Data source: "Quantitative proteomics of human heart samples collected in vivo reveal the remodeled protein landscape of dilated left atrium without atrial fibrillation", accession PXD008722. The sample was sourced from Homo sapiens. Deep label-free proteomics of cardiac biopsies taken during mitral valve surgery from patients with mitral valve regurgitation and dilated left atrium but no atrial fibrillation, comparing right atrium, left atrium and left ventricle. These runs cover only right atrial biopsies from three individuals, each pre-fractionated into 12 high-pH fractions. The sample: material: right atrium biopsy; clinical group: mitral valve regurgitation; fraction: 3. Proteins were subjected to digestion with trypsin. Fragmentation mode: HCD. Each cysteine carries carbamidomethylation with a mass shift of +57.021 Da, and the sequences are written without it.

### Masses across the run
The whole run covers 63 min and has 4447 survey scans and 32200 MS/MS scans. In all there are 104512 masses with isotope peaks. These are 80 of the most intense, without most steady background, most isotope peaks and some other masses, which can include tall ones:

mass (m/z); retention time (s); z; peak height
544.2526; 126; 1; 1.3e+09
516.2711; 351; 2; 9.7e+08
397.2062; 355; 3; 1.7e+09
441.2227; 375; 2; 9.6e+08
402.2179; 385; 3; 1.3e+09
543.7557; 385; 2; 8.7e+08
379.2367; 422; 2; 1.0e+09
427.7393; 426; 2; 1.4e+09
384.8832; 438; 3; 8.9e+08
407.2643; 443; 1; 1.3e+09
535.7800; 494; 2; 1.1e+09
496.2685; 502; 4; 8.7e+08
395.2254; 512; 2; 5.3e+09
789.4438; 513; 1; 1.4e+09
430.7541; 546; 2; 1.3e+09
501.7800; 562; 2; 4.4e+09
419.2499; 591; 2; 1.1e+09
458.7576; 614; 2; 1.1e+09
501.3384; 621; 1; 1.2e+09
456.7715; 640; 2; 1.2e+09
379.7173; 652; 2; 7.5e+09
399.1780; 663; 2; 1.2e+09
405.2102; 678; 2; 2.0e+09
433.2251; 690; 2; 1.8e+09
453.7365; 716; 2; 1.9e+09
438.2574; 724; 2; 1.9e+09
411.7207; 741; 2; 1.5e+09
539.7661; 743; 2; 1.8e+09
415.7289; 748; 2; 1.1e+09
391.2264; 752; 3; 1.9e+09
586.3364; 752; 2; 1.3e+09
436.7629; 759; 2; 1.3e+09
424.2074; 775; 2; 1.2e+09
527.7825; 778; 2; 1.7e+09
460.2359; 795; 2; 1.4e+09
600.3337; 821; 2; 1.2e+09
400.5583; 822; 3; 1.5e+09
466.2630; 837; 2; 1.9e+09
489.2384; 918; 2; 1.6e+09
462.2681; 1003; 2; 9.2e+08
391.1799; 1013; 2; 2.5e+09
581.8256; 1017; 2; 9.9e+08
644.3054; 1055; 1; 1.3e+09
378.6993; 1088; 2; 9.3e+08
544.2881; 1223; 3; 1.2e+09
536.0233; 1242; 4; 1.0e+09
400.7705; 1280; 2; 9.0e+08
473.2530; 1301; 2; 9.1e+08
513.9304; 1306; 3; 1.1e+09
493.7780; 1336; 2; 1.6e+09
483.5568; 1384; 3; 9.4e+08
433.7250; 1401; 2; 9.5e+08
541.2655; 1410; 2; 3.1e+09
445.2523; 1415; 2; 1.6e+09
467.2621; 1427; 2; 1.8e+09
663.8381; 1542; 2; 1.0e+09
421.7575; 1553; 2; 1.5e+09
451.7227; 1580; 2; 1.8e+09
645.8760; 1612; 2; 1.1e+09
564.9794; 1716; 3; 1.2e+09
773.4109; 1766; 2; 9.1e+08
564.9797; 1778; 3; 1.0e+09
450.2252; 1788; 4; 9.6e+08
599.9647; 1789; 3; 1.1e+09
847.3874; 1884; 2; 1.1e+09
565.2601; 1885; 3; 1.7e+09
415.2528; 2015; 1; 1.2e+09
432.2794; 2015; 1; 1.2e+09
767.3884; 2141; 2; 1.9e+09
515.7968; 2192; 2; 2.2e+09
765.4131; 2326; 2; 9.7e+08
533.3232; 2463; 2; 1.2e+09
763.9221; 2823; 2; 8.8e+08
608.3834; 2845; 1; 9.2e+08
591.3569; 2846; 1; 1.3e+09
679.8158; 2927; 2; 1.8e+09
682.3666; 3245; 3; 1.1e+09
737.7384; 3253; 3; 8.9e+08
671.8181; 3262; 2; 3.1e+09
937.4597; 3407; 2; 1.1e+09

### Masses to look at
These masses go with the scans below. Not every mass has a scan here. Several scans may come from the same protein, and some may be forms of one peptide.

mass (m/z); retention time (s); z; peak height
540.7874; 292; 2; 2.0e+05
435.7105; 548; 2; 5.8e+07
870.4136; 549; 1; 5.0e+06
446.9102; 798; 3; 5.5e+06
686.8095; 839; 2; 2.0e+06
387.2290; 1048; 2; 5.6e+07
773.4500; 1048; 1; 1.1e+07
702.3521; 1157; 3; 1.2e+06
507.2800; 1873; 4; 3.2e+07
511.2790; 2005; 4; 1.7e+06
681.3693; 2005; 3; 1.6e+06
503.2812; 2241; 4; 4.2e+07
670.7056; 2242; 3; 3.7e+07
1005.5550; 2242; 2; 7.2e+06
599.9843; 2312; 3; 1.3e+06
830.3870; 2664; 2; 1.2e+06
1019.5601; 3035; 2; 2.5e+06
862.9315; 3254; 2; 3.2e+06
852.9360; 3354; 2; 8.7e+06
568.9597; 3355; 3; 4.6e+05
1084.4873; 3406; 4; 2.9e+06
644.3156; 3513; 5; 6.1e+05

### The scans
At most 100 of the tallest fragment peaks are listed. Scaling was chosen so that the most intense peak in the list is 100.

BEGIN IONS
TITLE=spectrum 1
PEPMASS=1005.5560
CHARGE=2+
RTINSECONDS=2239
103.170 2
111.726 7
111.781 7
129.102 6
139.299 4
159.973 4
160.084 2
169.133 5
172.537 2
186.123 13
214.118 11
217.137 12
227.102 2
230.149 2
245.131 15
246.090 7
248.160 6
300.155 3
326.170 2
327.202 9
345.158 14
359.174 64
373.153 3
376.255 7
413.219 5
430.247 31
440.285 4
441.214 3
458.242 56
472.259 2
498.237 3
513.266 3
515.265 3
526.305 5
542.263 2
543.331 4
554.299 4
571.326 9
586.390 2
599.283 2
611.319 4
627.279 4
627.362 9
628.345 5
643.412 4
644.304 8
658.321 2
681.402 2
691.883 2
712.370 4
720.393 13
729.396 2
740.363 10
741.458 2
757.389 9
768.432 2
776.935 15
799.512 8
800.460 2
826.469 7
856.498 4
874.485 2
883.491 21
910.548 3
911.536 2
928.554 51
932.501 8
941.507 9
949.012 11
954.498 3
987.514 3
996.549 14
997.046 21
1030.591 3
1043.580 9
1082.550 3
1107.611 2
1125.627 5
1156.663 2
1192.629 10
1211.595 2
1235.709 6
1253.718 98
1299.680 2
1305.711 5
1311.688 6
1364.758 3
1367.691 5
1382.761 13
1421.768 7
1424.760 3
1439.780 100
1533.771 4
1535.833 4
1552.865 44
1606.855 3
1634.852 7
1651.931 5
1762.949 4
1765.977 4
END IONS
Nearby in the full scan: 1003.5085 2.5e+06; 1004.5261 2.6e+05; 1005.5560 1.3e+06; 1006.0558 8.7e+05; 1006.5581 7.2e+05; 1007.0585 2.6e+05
Annotation: 1439.780 [y13]; 1253.718 [y11]; 359.174 [b3]; 458.242 [b4]; 928.554 [y8]; 1552.865 [y14]; 430.247 [a4]; 997.046 [prec-NH3²⁺]; 883.491 [y16²⁺]; 776.935 [y14²⁺]; 245.131 [b2]; 345.158 [int(MNV)]; 996.549 [prec-H2O²⁺]; 186.123 [int(NV-CO)]; 1382.761 [y12]; 720.393 [y13²⁺]; 217.137 [a2]; 949.012 [y17²⁺]; 214.118 [int(NV)]; 740.363 [b7-NH3]; 571.326 [b5]; 1043.580 [y9]; 757.389 [b7]; 327.202 [int(NVI)]; 627.362 [y11²⁺]; 799.512 [y7]; 932.501 [b17²⁺]; 826.469 [y15²⁺]; 376.255 [y3]; 246.090 [int(MN)]; 1634.852 [b15]; 1421.768 [y13-H2O]; 248.160 [y2]; 129.102 [y1-H2O]; 1235.709 [y11-H2O]; 1367.691 [b12]; 1651.931 [y15]; 628.345 [b6]; 1765.977 [y16]; 643.412 [y6]; 440.285 [int(PIKT)]; 554.299 [b5-NH3]; 1762.949 [b16]; 543.331 [a5]; 611.319 [b6-NH3]; 1535.833 [y14-NH3]; 910.548 [y8-H2O]; 1082.550 [b10]; 300.155 [int(IGE)]; 1364.758 [y12-H2O]; 441.214 [b4-NH3]; 1606.855 [a15]; 874.485 [y16-H2O²⁺]; 1156.663 [y10]; 326.170 [int(PID)]; 1211.595 [b11]; 729.396 [a7]; 227.102 [int(EP)]; 586.390 [y5]; 911.536 [y8-NH3]; 691.883 [y12²⁺]; 230.149 [y2-H2O]
Candidate peptides:
1. IMNVIGEPIDERGPIKTK (firm, 99%)
Source protein: ATP synthase F(1) complex subunit beta, mitochondrial (ATP5F1B, P06576)

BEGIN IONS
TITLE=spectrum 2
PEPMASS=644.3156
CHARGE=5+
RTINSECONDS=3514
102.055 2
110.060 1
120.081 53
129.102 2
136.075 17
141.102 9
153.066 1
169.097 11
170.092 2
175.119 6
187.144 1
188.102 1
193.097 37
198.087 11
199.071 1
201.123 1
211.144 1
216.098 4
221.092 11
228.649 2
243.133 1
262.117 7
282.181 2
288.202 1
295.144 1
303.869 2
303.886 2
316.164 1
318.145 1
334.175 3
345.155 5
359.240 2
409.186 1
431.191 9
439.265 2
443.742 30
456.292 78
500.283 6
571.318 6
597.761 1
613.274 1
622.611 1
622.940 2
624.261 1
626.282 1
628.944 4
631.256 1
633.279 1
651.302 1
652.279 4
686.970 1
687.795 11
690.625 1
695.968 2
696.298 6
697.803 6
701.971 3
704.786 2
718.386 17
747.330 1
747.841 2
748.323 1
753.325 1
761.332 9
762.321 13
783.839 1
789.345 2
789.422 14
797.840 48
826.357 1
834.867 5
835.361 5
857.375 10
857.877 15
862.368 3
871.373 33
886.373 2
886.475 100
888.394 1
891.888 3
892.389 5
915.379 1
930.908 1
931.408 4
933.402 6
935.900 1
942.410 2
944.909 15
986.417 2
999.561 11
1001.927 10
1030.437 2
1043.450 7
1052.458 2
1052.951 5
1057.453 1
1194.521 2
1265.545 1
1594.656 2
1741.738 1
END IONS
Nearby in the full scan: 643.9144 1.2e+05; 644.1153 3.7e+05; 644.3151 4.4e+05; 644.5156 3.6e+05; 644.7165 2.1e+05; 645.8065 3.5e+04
Annotation: 886.475 [y8]; 456.292 [y4]; 120.081 [immonium F]; 797.840 [b15²⁺]; 193.097 [a2]; 871.373 [b16²⁺]; 443.742 [y8²⁺]; 718.386 [y6]; 136.075 [immonium Y]; 944.909 [b17²⁺]; 789.422 [y7]; 762.321 [b14²⁺]; 999.561 [y9]; 169.097 [int(PA)]; 198.087 [int(NT-H2O)]; 221.092 [b2]; 1001.927 [b18²⁺]; 431.191 [int(PAFD)]; 141.102 [int(PA-CO)]; 262.117 [int(FN)]; 1043.450 [b19-H2O²⁺]; 175.119 [y1]; 697.803 [b13²⁺]; 571.318 [y5]; 500.283 [y9²⁺]; 1052.951 [b19²⁺+i]; 216.098 [int(NT)]; 334.175 [b3]; 862.368 [b16-H2O²⁺]; 701.971 [b19³⁺]; 439.265 [y4-NH3]; 102.055 [immonium E]; 1052.458 [b19²⁺]; 282.181 [int(LPA)]; 228.649 [y4²⁺]; 1194.521 [b11]; 359.240 [y3]; 986.417 [b9]; 1057.453 [b10]; 409.186 [int(FFN)]; 915.379 [b8]; 597.761 [b11²⁺]; 633.279 [b12²⁺]; 243.133 [int(LE)]; 295.144 [int(FF)]; 288.202 [y2]; 935.900 [b17-H2O²⁺]; 1265.545 [b12]; 211.144 [int(LP)]; 1741.738 [b16]; 188.102 [int(NT-CO)]; 316.164 [b3-H2O]
Candidate peptides:
1. GYLEDEHAAAHAEEAFFNTILPAFDPALR via the M+2 peak (firm, 99%)
Source protein: C->U-editing enzyme APOBEC-2 (APOBEC2, Q9Y235)

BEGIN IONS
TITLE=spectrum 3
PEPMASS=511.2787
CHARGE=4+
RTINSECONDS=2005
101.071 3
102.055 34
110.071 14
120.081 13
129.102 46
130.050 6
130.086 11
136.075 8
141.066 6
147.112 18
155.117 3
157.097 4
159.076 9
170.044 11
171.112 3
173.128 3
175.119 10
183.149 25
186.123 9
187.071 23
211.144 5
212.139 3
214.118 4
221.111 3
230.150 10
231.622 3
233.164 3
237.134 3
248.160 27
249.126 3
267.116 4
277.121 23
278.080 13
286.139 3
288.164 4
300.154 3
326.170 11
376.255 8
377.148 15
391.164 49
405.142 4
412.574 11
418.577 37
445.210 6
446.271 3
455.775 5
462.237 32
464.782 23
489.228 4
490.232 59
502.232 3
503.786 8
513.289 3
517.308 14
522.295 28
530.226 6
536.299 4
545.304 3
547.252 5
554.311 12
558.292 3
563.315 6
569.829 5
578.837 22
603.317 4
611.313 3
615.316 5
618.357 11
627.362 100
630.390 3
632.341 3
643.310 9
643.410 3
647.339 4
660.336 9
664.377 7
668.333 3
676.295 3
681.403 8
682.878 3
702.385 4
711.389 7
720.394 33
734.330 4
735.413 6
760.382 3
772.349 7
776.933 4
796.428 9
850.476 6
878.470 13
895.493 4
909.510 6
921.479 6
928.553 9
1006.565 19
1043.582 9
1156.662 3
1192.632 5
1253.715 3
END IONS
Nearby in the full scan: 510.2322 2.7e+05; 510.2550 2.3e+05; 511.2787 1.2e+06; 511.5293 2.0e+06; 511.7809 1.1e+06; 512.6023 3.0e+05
Against scan 1, this peptide measures about 31.99 Da heavier. Shared peaks include that scan's y6, y8, y9, y10, y11, y11²⁺, y13²⁺ and y14²⁺. Shifted by that mass: scan 1's b2 to 277.121, b3 to 391.164, b4 to 490.232, b5 to 603.317, b6 to 660.336.
Annotation: 627.362 [y11²⁺]; 490.232 [b4]; 391.164 [b3]; 129.102 [y1-H2O]; 418.577 [y11³⁺]; 102.055 [immonium E]; 720.394 [y13²⁺]; 462.237 [a4]; 522.295 [y9²⁺]; 248.160 [y2]; 183.149 [int(PI-CO)]; 277.121 [b2]; 187.071 [int(GE)]; 464.782 [y8²⁺]; 578.837 [y10²⁺]; 147.112 [y1]; 377.148 [int(M(diox)NV)]; 278.080 [int(M(diox)N)]; 618.357 [y11-H2O²⁺]; 326.170 [int(PID)]; 130.086 [y1-NH3]; 230.150 [y2-H2O]; 159.076 [int(GE-CO)]; 643.310 [b6-NH3]; 186.123 [int(NV-CO)]; 1043.582 [y9]; 660.336 [b6]; 928.553 [y8]; 376.255 [y3]; 772.349 [b7-NH3]; 711.389 [y13-H2O²⁺]; 211.144 [int(PI)]; 569.829 [y10-H2O²⁺]; 455.775 [y8-H2O²⁺]; 603.317 [b5]; 214.118 [int(NV)]; 776.933 [y14²⁺]; 513.289 [y9-H2O²⁺]; 1253.715 [y11]; 682.878 [y12-H2O²⁺]; 632.341 [a6]; 171.112 [int(IG)]; 300.154 [int(IGE)]; 249.126 [a2]; 668.333 [int(PIDERG)]; 611.313 [int(PIDER)]; 643.410 [y6]; 1156.662 [y10]
Candidate peptides:
1. IM(diox)NVIGEPIDERGPIKTK (good, 85%)
Source protein: ATP synthase F(1) complex subunit beta, mitochondrial (ATP5F1B, P06576)

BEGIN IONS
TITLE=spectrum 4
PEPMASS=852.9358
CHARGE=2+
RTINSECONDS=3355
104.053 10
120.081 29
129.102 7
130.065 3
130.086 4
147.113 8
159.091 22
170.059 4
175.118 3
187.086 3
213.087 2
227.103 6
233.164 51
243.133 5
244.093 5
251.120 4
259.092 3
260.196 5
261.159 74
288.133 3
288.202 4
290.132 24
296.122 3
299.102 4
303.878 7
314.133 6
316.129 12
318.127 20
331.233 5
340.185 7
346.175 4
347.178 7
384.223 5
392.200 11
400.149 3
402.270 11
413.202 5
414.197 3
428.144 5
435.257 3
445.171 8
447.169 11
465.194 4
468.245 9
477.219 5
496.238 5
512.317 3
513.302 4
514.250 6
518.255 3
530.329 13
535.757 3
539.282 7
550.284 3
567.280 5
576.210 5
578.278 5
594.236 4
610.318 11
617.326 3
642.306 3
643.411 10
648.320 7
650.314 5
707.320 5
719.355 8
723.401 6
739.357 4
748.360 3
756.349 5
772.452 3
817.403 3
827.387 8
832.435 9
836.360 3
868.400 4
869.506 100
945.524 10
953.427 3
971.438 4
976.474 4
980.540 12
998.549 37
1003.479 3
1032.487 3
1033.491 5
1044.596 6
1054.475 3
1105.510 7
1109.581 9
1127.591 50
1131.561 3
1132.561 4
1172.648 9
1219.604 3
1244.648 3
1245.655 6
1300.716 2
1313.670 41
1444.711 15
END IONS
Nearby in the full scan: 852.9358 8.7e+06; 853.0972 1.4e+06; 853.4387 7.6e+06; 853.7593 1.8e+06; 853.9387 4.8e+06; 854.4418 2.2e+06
Annotation: 869.506 [y8]; 261.159 [b2]; 233.164 [a2]; 1127.591 [y10]; 1313.670 [y11]; 998.549 [y9]; 120.081 [immonium F]; 290.132 [int(MW-CO)]; 159.091 [immonium W]; 318.127 [int(MW)]; 1444.711 [y12]; 530.329 [y5]; 980.540 [y9-H2O]; 316.129 [int(WE)]; 402.270 [y4]; 392.200 [b3]; 610.318 [int(PEIQAA)]; 447.169 [int(MWE)]; 104.053 [immonium M]; 643.411 [y6]; 1109.581 [y10-H2O]; 468.245 [int(PEIQ)]; 445.171 [int(WEE)]; 147.113 [y1]; 539.282 [int(PEIQA)]; 340.185 [int(PEI)]; 129.102 [y1-H2O]; 227.103 [int(EP)]; 578.278 [b4]; 243.133 [int(EI)]; 384.223 [int(IQAA)]; 707.320 [b5]; 260.196 [y2]; 331.233 [y3]; 576.210 [int(MWEE)]; 594.236 [int(FMWE)]; 465.194 [int(FMW)]; 513.302 [y5-NH3]; 130.086 [y1-NH3]; 772.452 [y7]; 836.360 [b6]; 435.257 [y8²⁺]; 259.092 [int(EE)]; 550.284 [a4]; 288.133 [int(WE-CO)]
Candidate peptides:
1. LFMWEEPEIQAALK (firm, 99%)
Source protein: C->U-editing enzyme APOBEC-2 (APOBEC2, Q9Y235)

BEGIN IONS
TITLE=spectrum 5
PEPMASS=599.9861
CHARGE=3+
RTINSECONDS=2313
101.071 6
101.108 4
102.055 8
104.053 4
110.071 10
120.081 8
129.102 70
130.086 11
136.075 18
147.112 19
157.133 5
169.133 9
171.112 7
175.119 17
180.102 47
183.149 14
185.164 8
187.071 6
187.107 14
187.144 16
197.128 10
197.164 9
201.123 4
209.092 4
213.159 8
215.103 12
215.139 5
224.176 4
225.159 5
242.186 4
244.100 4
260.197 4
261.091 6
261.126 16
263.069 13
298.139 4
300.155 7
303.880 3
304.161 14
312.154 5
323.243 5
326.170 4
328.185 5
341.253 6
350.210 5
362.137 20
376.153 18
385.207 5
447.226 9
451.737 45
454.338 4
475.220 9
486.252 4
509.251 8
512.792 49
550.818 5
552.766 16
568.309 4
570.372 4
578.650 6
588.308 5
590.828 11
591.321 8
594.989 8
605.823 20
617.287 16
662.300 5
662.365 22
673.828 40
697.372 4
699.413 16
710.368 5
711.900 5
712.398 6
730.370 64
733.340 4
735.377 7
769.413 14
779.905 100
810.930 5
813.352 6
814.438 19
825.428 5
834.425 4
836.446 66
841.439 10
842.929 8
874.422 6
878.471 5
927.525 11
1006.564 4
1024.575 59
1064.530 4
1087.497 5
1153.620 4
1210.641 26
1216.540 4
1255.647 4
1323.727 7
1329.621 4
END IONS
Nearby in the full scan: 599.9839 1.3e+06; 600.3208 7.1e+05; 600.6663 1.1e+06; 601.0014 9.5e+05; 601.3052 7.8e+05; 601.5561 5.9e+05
Annotation: 129.102 [y1-H2O]; 1024.575 [y9]; 512.792 [y9²⁺]; 1210.641 [y11]; 662.365 [y12²⁺]; 605.823 [y11²⁺]; 362.137 [int(M(ox)N(deam)V)]; 814.438 [y7]; 147.112 [y1]; 376.153 [b3]; 699.413 [y6]; 261.126 [b2]; 769.413 [y14²⁺]; 130.086 [y1-NH3]; 927.525 [y8]; 197.128 [b2-CH4SO]; 475.220 [b4]; 447.226 [a4]; 102.055 [immonium E]; 842.929 [y15²⁺]; 300.155 [int(IGE)]; 1323.727 [y12]; 578.650 [prec-CH4SO³⁺]; 712.398 [y13²⁺+i]; 588.308 [b5]; 328.185 [int(N(deam)VI)]; 711.900 [y13²⁺]; 710.368 [b7-CH4SO]; 350.210 [y6²⁺]; 810.930 [y15-CH4SO²⁺]; 312.154 [b3-CH4SO]; 385.207 [int(N(deam)VIG)]; 1153.620 [y10]; 242.186 [y2-H2O]; 570.372 [y5]; 260.197 [y2]; 101.108 [immonium K]; 834.425 [y15-NH3²⁺]; 104.053 [immonium M]; 568.309 [y10-H2O²⁺]; 326.170 [int(PID)]; 1006.564 [y9-H2O]
Candidate peptides:
1. IM(ox)N(deam)VIGEPIDERGPIK (firm, 99%)
Source protein: ATP synthase F(1) complex subunit beta, mitochondrial (ATP5F1B, P06576)

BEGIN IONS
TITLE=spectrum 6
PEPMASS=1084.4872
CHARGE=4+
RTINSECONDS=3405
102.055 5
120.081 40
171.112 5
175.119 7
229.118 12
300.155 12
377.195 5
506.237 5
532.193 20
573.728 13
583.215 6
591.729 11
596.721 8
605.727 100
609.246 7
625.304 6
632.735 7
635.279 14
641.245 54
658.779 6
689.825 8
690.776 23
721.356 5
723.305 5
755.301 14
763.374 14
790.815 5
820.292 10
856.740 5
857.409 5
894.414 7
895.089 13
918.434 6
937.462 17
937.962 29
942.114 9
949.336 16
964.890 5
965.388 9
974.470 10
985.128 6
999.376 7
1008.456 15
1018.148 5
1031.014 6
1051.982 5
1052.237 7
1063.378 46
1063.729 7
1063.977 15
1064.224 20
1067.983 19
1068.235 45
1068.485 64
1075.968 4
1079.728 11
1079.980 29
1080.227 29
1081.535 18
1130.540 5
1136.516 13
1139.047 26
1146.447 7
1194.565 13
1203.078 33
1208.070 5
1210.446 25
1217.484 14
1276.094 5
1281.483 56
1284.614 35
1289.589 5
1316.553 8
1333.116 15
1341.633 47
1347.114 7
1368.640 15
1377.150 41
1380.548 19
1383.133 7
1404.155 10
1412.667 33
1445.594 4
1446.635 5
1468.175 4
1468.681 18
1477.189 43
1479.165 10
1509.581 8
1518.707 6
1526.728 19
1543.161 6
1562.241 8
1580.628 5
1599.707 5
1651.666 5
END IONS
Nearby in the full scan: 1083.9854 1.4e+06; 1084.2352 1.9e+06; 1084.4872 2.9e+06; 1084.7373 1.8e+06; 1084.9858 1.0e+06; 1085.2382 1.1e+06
Annotation: no assignments
Candidate peptides: unassigned

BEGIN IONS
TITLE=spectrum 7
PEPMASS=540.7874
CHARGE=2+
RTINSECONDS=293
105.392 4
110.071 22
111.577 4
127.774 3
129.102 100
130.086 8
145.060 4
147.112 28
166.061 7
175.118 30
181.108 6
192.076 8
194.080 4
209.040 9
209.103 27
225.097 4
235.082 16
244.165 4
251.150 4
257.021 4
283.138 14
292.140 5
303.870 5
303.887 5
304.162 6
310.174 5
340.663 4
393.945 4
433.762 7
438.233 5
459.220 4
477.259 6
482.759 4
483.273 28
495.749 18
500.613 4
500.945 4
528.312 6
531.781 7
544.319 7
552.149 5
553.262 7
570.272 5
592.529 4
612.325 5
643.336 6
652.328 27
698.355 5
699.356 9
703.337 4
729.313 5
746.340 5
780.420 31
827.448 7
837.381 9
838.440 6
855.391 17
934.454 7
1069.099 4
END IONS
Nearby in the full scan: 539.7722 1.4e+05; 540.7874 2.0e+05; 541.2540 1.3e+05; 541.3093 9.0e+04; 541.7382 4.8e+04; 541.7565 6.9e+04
Annotation: 129.102 [y1-H2O]; 780.420 [y6]; 147.112 [y1]; 483.273 [y8²⁺]; 652.328 [y5]; 283.138 [b3-H2O]; 130.086 [y1-NH3]; 553.262 [y4]; 531.781 [prec-H2O²⁺]; 934.454 [b8]; 528.312 [b5]; 643.336 [b6]; 310.174 [y2]; 438.233 [y3]; 459.220 [b8-NH3²⁺]; 145.060 [a2]
Candidate peptides:
1. DGKKVDQYK (firm, 99%)
Source protein: Thioredoxin domain-containing protein 5 (TXNDC5, Q8NBS9)

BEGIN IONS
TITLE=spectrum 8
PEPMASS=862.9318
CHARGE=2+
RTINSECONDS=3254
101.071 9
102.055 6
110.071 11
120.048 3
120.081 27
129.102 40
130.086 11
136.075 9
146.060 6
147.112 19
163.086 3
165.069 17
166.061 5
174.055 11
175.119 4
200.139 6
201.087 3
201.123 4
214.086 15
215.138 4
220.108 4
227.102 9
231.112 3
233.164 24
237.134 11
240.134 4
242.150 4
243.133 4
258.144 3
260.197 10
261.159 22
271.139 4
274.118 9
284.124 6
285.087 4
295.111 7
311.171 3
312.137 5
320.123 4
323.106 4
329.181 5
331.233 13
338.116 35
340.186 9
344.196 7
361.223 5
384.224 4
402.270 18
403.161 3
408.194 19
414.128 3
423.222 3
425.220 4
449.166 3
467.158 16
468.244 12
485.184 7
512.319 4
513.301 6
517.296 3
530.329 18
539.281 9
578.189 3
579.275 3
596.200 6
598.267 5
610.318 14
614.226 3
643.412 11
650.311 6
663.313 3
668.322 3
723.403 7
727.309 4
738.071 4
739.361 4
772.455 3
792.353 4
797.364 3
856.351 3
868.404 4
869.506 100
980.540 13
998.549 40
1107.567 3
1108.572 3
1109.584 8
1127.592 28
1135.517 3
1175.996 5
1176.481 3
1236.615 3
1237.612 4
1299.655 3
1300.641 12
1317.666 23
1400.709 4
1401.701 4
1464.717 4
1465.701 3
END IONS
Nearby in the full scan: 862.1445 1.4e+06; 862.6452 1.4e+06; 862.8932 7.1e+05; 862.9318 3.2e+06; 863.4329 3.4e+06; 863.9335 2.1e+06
Compared with scan 4, this peptide measures about 19.99 Da heavier. Recurring here: scan 4's y3, y4, y5, y6, y7, y8, y9 and y10. Shifted by that mass: that scan's b4 to 598.267, b5 to 727.309, b6 to 856.351.
Annotation: 869.506 [y8]; 129.102 [y1-H2O]; 998.549 [y9]; 338.116 [int(M(ox)W(kyn))]; 1127.592 [y10]; 120.081 [immonium F]; 233.164 [a2]; 1317.666 [y11]; 261.159 [b2]; 408.194 [b3]; 147.112 [y1]; 530.329 [y5]; 402.270 [y4]; 467.158 [int(M(ox)W(kyn)E)]; 610.318 [int(PEIQAA)]; 980.540 [y9-H2O]; 331.233 [y3]; 1300.641 [y11-NH3]; 468.244 [int(PEIQ)]; 643.412 [y6]; 130.086 [y1-NH3]; 260.197 [y2]; 227.102 [int(EP)]; 340.186 [int(PEI)]; 101.071 [immonium Q]; 539.281 [int(PEIQA)]; 1109.584 [y10-H2O]; 485.184 [int(FM(ox)W(kyn))]; 295.111 [int(FM(ox))]; 344.196 [b3-CH4SO]; 513.301 [y5-NH3]; 102.055 [immonium E]; 596.200 [int(M(ox)W(kyn)EE)]; 598.267 [b4]; 320.123 [int(W(kyn)E)]; 727.309 [b5]; 242.150 [int(IQ)]; 792.353 [b6-CH4SO]; 1401.701 [y12-CH4SO+i]; 215.138 [int(EI-CO)]; 271.139 [int(QAA)]; 384.224 [int(IQAA)]; 1400.709 [y12-CH4SO]; 243.133 [int(EI)]; 772.455 [y7]; 449.166 [int(W(kyn)EE)]; 663.313 [b5-CH4SO]; 1299.655 [y11-H2O]; 856.351 [b6]; 614.226 [int(FM(ox)W(kyn)E)]
Candidate peptides:
1. LFM(ox)W(kyn)EEPEIQAALK (good, 90%)
Source protein: C->U-editing enzyme APOBEC-2 (APOBEC2, Q9Y235)

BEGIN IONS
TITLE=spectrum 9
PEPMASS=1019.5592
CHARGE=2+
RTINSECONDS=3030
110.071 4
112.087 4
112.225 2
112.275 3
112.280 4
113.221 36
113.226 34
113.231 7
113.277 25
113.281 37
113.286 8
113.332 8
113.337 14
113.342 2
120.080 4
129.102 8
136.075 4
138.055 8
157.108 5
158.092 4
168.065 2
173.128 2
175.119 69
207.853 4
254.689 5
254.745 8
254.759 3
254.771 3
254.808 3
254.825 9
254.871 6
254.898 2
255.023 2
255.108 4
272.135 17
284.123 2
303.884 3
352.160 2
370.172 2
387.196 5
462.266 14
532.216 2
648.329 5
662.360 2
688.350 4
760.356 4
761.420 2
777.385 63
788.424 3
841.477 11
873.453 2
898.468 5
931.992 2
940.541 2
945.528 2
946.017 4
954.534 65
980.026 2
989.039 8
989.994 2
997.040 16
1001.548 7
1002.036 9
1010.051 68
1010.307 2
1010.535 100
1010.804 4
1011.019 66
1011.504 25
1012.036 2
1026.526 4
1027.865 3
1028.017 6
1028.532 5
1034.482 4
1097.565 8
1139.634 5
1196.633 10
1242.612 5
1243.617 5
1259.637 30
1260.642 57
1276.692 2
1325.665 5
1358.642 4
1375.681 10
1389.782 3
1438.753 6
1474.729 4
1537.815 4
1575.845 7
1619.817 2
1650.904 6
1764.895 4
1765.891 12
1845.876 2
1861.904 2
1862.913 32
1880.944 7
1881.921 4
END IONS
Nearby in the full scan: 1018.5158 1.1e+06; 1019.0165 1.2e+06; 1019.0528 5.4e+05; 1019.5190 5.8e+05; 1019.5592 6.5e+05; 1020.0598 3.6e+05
Annotation: 1010.535 [prec-NH3²⁺]; 175.119 [y1]; 1010.051 [prec-H2O²⁺]; 954.534 [y17²⁺]; 462.266 [y4]; 841.477 [b7]; 1196.633 [y11]; 1097.565 [y10]; 1575.845 [b14]; 1650.904 [y15]; 1438.753 [y13]; 387.196 [b3]; 157.108 [y1-H2O]; 1325.665 [y12]; 648.329 [y6]; 1139.634 [b10]; 898.468 [y8]; 110.071 [immonium H]; 946.017 [y17-NH3²⁺]; 158.092 [y1-NH3]; 112.087 [immonium R-NH3]; 1537.815 [y14]; 1026.526 [y9]; 1389.782 [b12]; 788.424 [b14²⁺]; 940.541 [b8]; 761.420 [y7]; 931.992 [b17²⁺]; 370.172 [b3-NH3]; 1276.692 [b11]; 945.528 [y17-H2O²⁺]; 873.453 [b16-H2O²⁺]
Candidate peptides:
1. ETRLVLEVAQHLGESTVR via the M+1 peak (firm, 99%)
Source protein: ATP synthase F(1) complex subunit beta, mitochondrial (ATP5F1B, P06576)

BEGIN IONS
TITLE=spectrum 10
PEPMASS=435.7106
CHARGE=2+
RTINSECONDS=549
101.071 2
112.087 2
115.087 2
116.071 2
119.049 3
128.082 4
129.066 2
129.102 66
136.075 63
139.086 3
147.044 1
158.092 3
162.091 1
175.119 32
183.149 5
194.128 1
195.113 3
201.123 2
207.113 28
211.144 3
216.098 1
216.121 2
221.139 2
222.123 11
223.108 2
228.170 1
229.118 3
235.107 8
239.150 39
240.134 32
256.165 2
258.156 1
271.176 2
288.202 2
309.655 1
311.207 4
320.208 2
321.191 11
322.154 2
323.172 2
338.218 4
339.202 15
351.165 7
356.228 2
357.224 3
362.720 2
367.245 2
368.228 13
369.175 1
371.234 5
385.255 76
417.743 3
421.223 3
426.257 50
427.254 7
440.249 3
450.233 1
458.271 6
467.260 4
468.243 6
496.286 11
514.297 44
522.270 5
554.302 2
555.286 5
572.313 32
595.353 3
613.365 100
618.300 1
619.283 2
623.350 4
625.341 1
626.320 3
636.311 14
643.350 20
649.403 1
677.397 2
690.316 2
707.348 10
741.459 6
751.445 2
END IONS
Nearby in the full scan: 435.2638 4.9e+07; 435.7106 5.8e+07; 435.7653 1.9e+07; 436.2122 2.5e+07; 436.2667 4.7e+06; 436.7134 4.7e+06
Annotation: 136.075 [immonium Y]; 175.119 [y1]; 572.313 [y5-CH4SO]; 207.113 [a2]; 643.350 [y6-CH4SO]; 636.311 [y5]; 707.348 [y6]; 235.107 [b2]; 458.271 [y4-CH4SO]; 522.270 [y4]; 421.223 [y3]; 158.092 [y1-NH3]; 357.224 [y3-CH4SO]; 619.283 [y5-NH3]; 112.087 [immonium R-NH3]; 690.316 [y6-NH3]; 322.154 [y2]; 258.156 [y2-CH4SO]; 309.655 [y5-H2O²⁺]; 618.300 [y5-H2O]
Candidate peptides:
1. YANTVM(ox)R (firm, 99%)
Source protein: Trimethyllysine dioxygenase, mitochondrial (TMLHE, Q9NVH6)
Probable co-eluting peptide: QKVEPLR (2+), giving 288.202 [y2]; 356.228 [b3]; 385.255 [y3]; 514.297 [y4]; 613.365 [y5]; 741.459 [y6]

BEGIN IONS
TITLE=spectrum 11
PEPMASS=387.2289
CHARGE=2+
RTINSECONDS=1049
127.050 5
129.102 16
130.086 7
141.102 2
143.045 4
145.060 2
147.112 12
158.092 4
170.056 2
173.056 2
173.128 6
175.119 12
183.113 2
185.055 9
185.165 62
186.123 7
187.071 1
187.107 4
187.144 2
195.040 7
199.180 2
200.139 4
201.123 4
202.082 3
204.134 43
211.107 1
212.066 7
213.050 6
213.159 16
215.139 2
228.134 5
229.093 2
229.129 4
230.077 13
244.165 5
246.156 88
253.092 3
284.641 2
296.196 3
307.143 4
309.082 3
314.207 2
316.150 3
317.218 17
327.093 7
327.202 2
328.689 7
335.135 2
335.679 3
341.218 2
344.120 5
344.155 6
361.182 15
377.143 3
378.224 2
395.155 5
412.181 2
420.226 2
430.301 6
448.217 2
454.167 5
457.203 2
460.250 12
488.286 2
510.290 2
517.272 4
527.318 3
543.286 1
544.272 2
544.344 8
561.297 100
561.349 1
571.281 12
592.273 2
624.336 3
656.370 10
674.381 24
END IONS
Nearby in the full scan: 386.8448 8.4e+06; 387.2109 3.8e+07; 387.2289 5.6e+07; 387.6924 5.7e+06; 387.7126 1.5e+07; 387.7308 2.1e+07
Annotation: 561.297 [y5]; 246.156 [y2]; 185.165 [a2]; 674.381 [y6]; 213.159 [b2]; 361.182 [y3]; 175.119 [y1]; 460.250 [y4]; 656.370 [y6-H2O]; 328.689 [y6-H2O²⁺]; 173.128 [int(TV-CO)]; 344.155 [y3-NH3]; 229.129 [y2-NH3]; 158.092 [y1-NH3]; 201.123 [int(TV)]; 316.150 [int(TVD)]; 296.196 [b3-H2O]; 215.139 [int(LT)]; 544.272 [y5-NH3]; 183.113 [int(TV-H2O)]; 187.144 [int(LT-CO)]; 378.224 [prec-H2O²⁺]; 314.207 [b3]; 510.290 [b5-H2O]; 187.071 [int(DA)]; 543.286 [y5-H2O]
Candidate peptides:
1. VLTVDAR (firm, 99%)
Source protein: sn-1-specific diacylglycerol lipase ABHD11 (ABHD11, Q8NFV4)

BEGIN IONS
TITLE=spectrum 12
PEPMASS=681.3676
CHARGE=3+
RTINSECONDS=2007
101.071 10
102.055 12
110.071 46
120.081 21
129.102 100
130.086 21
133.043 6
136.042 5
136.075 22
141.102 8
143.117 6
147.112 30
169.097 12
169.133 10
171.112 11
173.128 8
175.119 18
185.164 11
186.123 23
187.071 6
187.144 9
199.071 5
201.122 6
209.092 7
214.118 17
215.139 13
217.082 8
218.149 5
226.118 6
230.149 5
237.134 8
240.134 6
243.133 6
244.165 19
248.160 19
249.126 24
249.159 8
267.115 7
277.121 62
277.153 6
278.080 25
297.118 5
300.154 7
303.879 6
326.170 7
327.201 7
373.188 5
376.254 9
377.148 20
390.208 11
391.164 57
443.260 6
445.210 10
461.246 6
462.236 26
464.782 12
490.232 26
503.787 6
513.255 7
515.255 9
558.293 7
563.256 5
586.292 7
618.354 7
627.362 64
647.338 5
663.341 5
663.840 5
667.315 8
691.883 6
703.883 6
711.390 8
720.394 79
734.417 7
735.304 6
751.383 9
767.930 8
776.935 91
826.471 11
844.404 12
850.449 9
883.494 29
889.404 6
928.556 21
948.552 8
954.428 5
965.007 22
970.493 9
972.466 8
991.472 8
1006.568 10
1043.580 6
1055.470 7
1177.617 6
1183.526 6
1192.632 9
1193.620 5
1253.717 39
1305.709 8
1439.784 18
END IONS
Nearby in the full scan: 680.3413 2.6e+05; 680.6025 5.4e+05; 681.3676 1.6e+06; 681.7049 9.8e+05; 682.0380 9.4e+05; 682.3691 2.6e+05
The same neutral mass as scan 3, in a different charge state and at about the same time. The peaks in common include that scan's y3, y8, y8²⁺, y9, y11, y11²⁺, y13²⁺ and y14²⁺.
Annotation: 129.102 [y1-H2O]; 776.935 [y14²⁺]; 720.394 [y13²⁺]; 627.362 [y11²⁺]; 277.121 [b2]; 391.164 [b3]; 1253.717 [y11]; 147.112 [y1]; 883.494 [y16²⁺]; 490.232 [b4]; 462.236 [a4]; 278.080 [int(M(diox)N)]; 249.126 [a2]; 186.123 [int(NV-CO)]; 965.007 [y17²⁺]; 928.556 [y8]; 130.086 [y1-NH3]; 377.148 [int(M(diox)NV)]; 248.160 [y2]; 1439.784 [y13]; 214.118 [int(NV)]; 464.782 [y8²⁺]; 102.055 [immonium E]; 171.112 [int(IG)]; 826.471 [y15²⁺]; 376.254 [y3]; 767.930 [y14-H2O²⁺]; 711.390 [y13-H2O²⁺]; 586.292 [b5-NH3]; 618.354 [y11-H2O²⁺]; 300.154 [int(IGE)]; 326.170 [int(PID)]; 327.201 [int(NVI)]; 143.117 [int(IG-CO)]; 187.071 [int(GE)]; 691.883 [y12²⁺]; 1043.580 [y9]; 230.149 [y2-H2O]
Candidate peptides:
1. IM(diox)NVIGEPIDERGPIKTK (good, 90%)
Source protein: ATP synthase F(1) complex subunit beta, mitochondrial (ATP5F1B, P06576)

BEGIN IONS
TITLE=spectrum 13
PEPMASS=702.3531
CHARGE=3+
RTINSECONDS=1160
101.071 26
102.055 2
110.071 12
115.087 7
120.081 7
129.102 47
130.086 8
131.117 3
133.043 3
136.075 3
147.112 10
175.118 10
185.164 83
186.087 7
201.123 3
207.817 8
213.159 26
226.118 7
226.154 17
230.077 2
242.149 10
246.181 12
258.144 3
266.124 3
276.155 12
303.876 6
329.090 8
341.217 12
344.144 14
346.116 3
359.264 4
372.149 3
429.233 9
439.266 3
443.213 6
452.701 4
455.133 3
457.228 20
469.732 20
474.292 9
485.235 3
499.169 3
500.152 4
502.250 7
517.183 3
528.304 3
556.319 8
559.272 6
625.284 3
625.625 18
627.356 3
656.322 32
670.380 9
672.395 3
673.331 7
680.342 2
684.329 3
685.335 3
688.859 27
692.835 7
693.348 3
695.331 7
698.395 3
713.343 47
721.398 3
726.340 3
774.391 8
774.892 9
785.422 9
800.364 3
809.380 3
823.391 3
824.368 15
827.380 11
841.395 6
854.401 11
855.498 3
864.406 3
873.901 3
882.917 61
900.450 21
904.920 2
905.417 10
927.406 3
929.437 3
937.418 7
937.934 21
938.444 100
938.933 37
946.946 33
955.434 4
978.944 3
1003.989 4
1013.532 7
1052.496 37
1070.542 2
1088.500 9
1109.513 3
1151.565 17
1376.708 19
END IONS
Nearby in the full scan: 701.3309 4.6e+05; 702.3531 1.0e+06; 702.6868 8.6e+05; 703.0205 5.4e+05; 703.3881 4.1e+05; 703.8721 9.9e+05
Annotation: 185.164 [a2]; 882.917 [y17²⁺]; 713.343 [y7]; 129.102 [y1-H2O]; 1052.496 [y10]; 946.946 [y18²⁺]; 656.322 [y6]; 688.859 [y13²⁺]; 213.159 [b2]; 101.071 [immonium Q]; 937.934 [y18-H2O²⁺]; 469.732 [y9²⁺]; 1376.708 [y13]; 1151.565 [y11]; 226.154 [int(PK)]; 824.368 [y8-NH3]; 276.155 [y2]; 341.217 [b3]; 854.401 [y16²⁺]; 242.149 [int(IQ)]; 147.112 [y1]; 774.892 [y15²⁺+i]; 774.391 [y15²⁺]; 130.086 [y1-NH3]; 502.250 [y4]; 226.118 [int(PQ)]; 186.087 [int(QG)]; 695.331 [y7-H2O]; 841.395 [y8]; 559.272 [y5]; 133.043 [immonium C(cam)]; 258.144 [y2-H2O]; 823.391 [y8-H2O]; 346.116 [int(QGC)]; 439.266 [int(NPKV)]; 680.342 [y13-NH3²⁺]; 102.055 [immonium E]
Candidate peptides:
1. VIQGCGNPKVNPQGPGPEEK (firm, 99%)
Source protein: Glypican-1 (GPC1, P35052)

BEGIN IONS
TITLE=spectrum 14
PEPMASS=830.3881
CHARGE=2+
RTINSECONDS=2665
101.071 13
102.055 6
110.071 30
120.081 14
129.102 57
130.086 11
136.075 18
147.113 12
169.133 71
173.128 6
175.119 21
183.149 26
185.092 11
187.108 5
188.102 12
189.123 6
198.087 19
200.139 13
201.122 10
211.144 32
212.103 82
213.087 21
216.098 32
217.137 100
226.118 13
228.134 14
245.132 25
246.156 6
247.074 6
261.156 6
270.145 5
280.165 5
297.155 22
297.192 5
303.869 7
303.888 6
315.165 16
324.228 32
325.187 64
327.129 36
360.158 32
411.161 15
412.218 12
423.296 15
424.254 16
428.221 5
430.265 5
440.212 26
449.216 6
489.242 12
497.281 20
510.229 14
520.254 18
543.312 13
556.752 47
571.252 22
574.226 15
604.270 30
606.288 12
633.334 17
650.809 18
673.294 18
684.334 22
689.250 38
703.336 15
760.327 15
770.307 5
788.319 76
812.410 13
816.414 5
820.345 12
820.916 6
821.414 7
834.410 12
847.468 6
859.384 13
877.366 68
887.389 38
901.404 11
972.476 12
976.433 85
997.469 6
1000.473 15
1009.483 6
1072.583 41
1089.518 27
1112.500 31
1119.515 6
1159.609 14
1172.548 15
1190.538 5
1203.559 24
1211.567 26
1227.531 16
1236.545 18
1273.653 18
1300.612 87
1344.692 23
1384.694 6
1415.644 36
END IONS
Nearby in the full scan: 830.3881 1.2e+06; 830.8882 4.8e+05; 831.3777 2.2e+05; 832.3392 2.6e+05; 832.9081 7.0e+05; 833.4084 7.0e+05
Annotation: 217.137 [a2]; 1300.612 [y12]; 976.433 [y9]; 877.366 [y8]; 325.187 [int(PNI)]; 1415.644 [y13]; 327.129 [int(DPN)]; 360.158 [b3]; 110.071 [immonium H]; 604.270 [y5]; 1089.518 [y10]; 440.212 [int(DPNI)]; 245.132 [b2]; 1203.559 [y11]; 684.334 [b6]; 571.252 [b5]; 650.809 [y12²⁺]; 136.075 [immonium Y]; 424.254 [int(PNIV)]; 411.161 [int(GSEH)]; 820.345 [y7]; 102.055 [immonium E]; 189.123 [y2]
Candidate peptides:
1. IMDPNIVGSEHYDVA (firm, 99%)
Source protein: ATP synthase F(1) complex subunit beta, mitochondrial (ATP5F1B, P06576)

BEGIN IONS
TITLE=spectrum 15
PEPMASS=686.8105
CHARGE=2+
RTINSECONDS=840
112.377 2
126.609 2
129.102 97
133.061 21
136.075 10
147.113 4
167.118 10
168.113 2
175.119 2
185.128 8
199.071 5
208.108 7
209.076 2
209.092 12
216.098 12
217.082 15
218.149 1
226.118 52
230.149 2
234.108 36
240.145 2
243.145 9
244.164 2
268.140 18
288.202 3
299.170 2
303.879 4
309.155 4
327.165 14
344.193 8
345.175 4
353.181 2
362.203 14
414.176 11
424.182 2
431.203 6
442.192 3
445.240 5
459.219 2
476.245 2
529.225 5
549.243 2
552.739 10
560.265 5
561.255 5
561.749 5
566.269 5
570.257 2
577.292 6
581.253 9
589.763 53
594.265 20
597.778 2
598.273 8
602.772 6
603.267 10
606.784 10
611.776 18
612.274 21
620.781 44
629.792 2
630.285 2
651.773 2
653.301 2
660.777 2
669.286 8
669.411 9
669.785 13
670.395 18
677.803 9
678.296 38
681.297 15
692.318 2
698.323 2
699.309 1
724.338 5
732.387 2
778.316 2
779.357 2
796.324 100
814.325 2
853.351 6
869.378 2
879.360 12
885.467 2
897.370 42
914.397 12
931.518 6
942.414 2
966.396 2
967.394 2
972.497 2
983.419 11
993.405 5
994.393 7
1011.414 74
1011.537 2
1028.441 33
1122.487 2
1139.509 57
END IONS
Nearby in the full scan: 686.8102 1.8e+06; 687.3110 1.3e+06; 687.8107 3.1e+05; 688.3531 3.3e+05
Annotation: 796.324 [b6]; 1011.414 [b8]; 1139.509 [b9]; 620.781 [b10²⁺]; 897.370 [b7]; 678.296 [prec-NH3²⁺]; 234.108 [y2]; 612.274 [b10-NH3²⁺]; 133.061 [y1]; 594.265 [b4]; 268.140 [b2]; 611.776 [b10-H2O²⁺]; 217.082 [y2-NH3]; 681.297 [b5]; 362.203 [y3]; 216.098 [y2-H2O]; 879.360 [b7-H2O]; 414.176 [b3-NH3]; 983.419 [a8]; 136.075 [immonium Y]; 677.803 [prec-H2O²⁺]; 243.145 [int(NK)]; 344.193 [y3-H2O]; 994.393 [b8-NH3]; 577.292 [y5]; 431.203 [b3]; 560.265 [y5-NH3]; 566.269 [a4]; 561.749 [b9-NH3²⁺]; 445.240 [int(TNKT)]; 993.405 [b8-H2O]; 561.255 [b9-H2O²⁺]; 345.175 [y3-NH3]; 1122.487 [b9-NH3]; 570.257 [b9²⁺]; 778.316 [b6-H2O]; 653.301 [a5]; 240.145 [a2]; 476.245 [y4]; 942.414 [y8]; 459.219 [y4-NH3]; 869.378 [a7]; 230.149 [int(KT)]; 779.357 [y7]; 692.318 [y6]
Candidate peptides:
1. (pyro)-QRYYSDTNKTN (firm, 99%)
Source protein: Electron transfer flavoprotein regulatory factor 1 (ETFRF1, Q6IPR1)

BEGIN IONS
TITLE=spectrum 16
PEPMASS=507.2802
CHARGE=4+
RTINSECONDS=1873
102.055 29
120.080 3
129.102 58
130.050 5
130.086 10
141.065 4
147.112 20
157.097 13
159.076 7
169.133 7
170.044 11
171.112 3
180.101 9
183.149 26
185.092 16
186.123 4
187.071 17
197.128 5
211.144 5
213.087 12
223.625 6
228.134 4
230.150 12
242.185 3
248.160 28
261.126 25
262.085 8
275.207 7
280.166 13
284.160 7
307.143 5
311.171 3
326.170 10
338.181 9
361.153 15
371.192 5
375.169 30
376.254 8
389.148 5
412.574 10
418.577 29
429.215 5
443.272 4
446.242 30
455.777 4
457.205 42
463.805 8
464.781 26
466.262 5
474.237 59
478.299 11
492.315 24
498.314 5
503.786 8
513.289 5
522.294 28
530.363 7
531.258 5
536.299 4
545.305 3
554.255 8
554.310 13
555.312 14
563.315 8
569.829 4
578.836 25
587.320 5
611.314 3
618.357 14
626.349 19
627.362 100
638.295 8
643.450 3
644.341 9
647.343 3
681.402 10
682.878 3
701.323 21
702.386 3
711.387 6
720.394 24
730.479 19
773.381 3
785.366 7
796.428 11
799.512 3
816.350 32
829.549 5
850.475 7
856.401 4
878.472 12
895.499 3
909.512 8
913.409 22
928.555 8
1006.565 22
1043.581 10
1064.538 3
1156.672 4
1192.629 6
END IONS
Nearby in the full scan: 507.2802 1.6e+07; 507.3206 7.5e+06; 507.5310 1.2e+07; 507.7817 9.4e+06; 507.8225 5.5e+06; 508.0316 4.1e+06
Relative to scan 1, the neutral mass is about 15.99 Da heavier. Shared peaks include that scan's y2, y3, y7, y8, y9, y10, y11²⁺ and y13²⁺. Shifted by that mass: that scan's b2 to 261.126, b3 to 375.169, b4 to 474.237, b5 to 587.320, b6 to 644.341.
Annotation: 627.362 [y11²⁺]; 474.237 [b4]; 129.102 [y1-H2O]; 375.169 [b3]; 446.242 [a4]; 418.577 [y11³⁺]; 102.055 [immonium E]; 248.160 [y2]; 522.294 [y9²⁺]; 464.781 [y8²⁺]; 183.149 [int(PI-CO)]; 578.836 [y10²⁺]; 261.126 [b2]; 720.394 [y13²⁺]; 147.112 [y1]; 187.071 [int(GE)]; 361.153 [int(M(ox)NV)]; 618.357 [y11-H2O²⁺]; 230.150 [y2-H2O]; 326.170 [int(PID)]; 1043.581 [y9]; 130.086 [y1-NH3]; 644.341 [b6]; 376.254 [y3]; 262.085 [int(M(ox)N)]; 928.555 [y8]; 159.076 [int(GE-CO)]; 711.387 [y13-H2O²⁺]; 211.144 [int(PI)]; 513.289 [y9-H2O²⁺]; 587.320 [b5]; 197.128 [b2-CH4SO]; 569.829 [y10-H2O²⁺]; 455.777 [y8-H2O²⁺]; 1156.672 [y10]; 799.512 [y7]; 682.878 [y12-H2O²⁺]; 171.112 [int(IG)]; 311.171 [b3-CH4SO]; 242.185 [int(IK)]; 611.314 [int(PIDER)]; 773.381 [b7]
Candidate peptides:
1. IM(ox)NVIGEPIDERGPIKTK (firm, 99%)
Source protein: ATP synthase F(1) complex subunit beta, mitochondrial (ATP5F1B, P06576)

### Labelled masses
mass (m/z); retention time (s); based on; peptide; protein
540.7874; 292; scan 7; DGKKVDQYK; TXNDC5
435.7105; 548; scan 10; YANTVM(ox)R; TMLHE
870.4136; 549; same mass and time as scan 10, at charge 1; YANTVM(ox)R; TMLHE
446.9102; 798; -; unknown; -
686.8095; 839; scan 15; (pyro)-QRYYSDTNKTN; ETFRF1
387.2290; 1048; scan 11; VLTVDAR; ABHD11
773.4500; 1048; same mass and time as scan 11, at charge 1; VLTVDAR; ABHD11
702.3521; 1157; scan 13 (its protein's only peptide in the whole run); VIQGCGNPKVNPQGPGPEEK; GPC1 (rests on one peptide)
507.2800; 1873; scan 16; IM(ox)NVIGEPIDERGPIKTK; ATP5F1B
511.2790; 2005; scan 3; IM(diox)NVIGEPIDERGPIKTK; ATP5F1B
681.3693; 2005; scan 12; IM(diox)NVIGEPIDERGPIKTK; ATP5F1B
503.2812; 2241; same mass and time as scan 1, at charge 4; IMNVIGEPIDERGPIKTK; ATP5F1B
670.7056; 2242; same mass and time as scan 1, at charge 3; IMNVIGEPIDERGPIKTK; ATP5F1B
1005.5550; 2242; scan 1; IMNVIGEPIDERGPIKTK; ATP5F1B
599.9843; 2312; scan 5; IM(ox)N(deam)VIGEPIDERGPIK; ATP5F1B
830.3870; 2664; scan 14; IMDPNIVGSEHYDVA; ATP5F1B
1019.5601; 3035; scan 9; ETRLVLEVAQHLGESTVR via the M+1 peak; ATP5F1B
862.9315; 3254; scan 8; LFM(ox)W(kyn)EEPEIQAALK; APOBEC2
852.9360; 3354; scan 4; LFMWEEPEIQAALK; APOBEC2
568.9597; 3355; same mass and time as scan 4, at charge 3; LFMWEEPEIQAALK; APOBEC2
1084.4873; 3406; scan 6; unknown; -
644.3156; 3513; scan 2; GYLEDEHAAAHAEEAFFNTILPAFDPALR via the M+2 peak; APOBEC2

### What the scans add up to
- Scans 1, 3, 5, 9, 12, 14 and 16: 4 peptides of ATP synthase F(1) complex subunit beta, mitochondrial (ATP5F1B, P06576). These scans cover residues 92-109, 144-161 and 407-421 of its 529 residues.
- Scans 2, 4 and 8: 2 peptides of C->U-editing enzyme APOBEC-2 (APOBEC2, Q9Y235). These scans cover residues 88-116 and 154-167 of its 224 residues.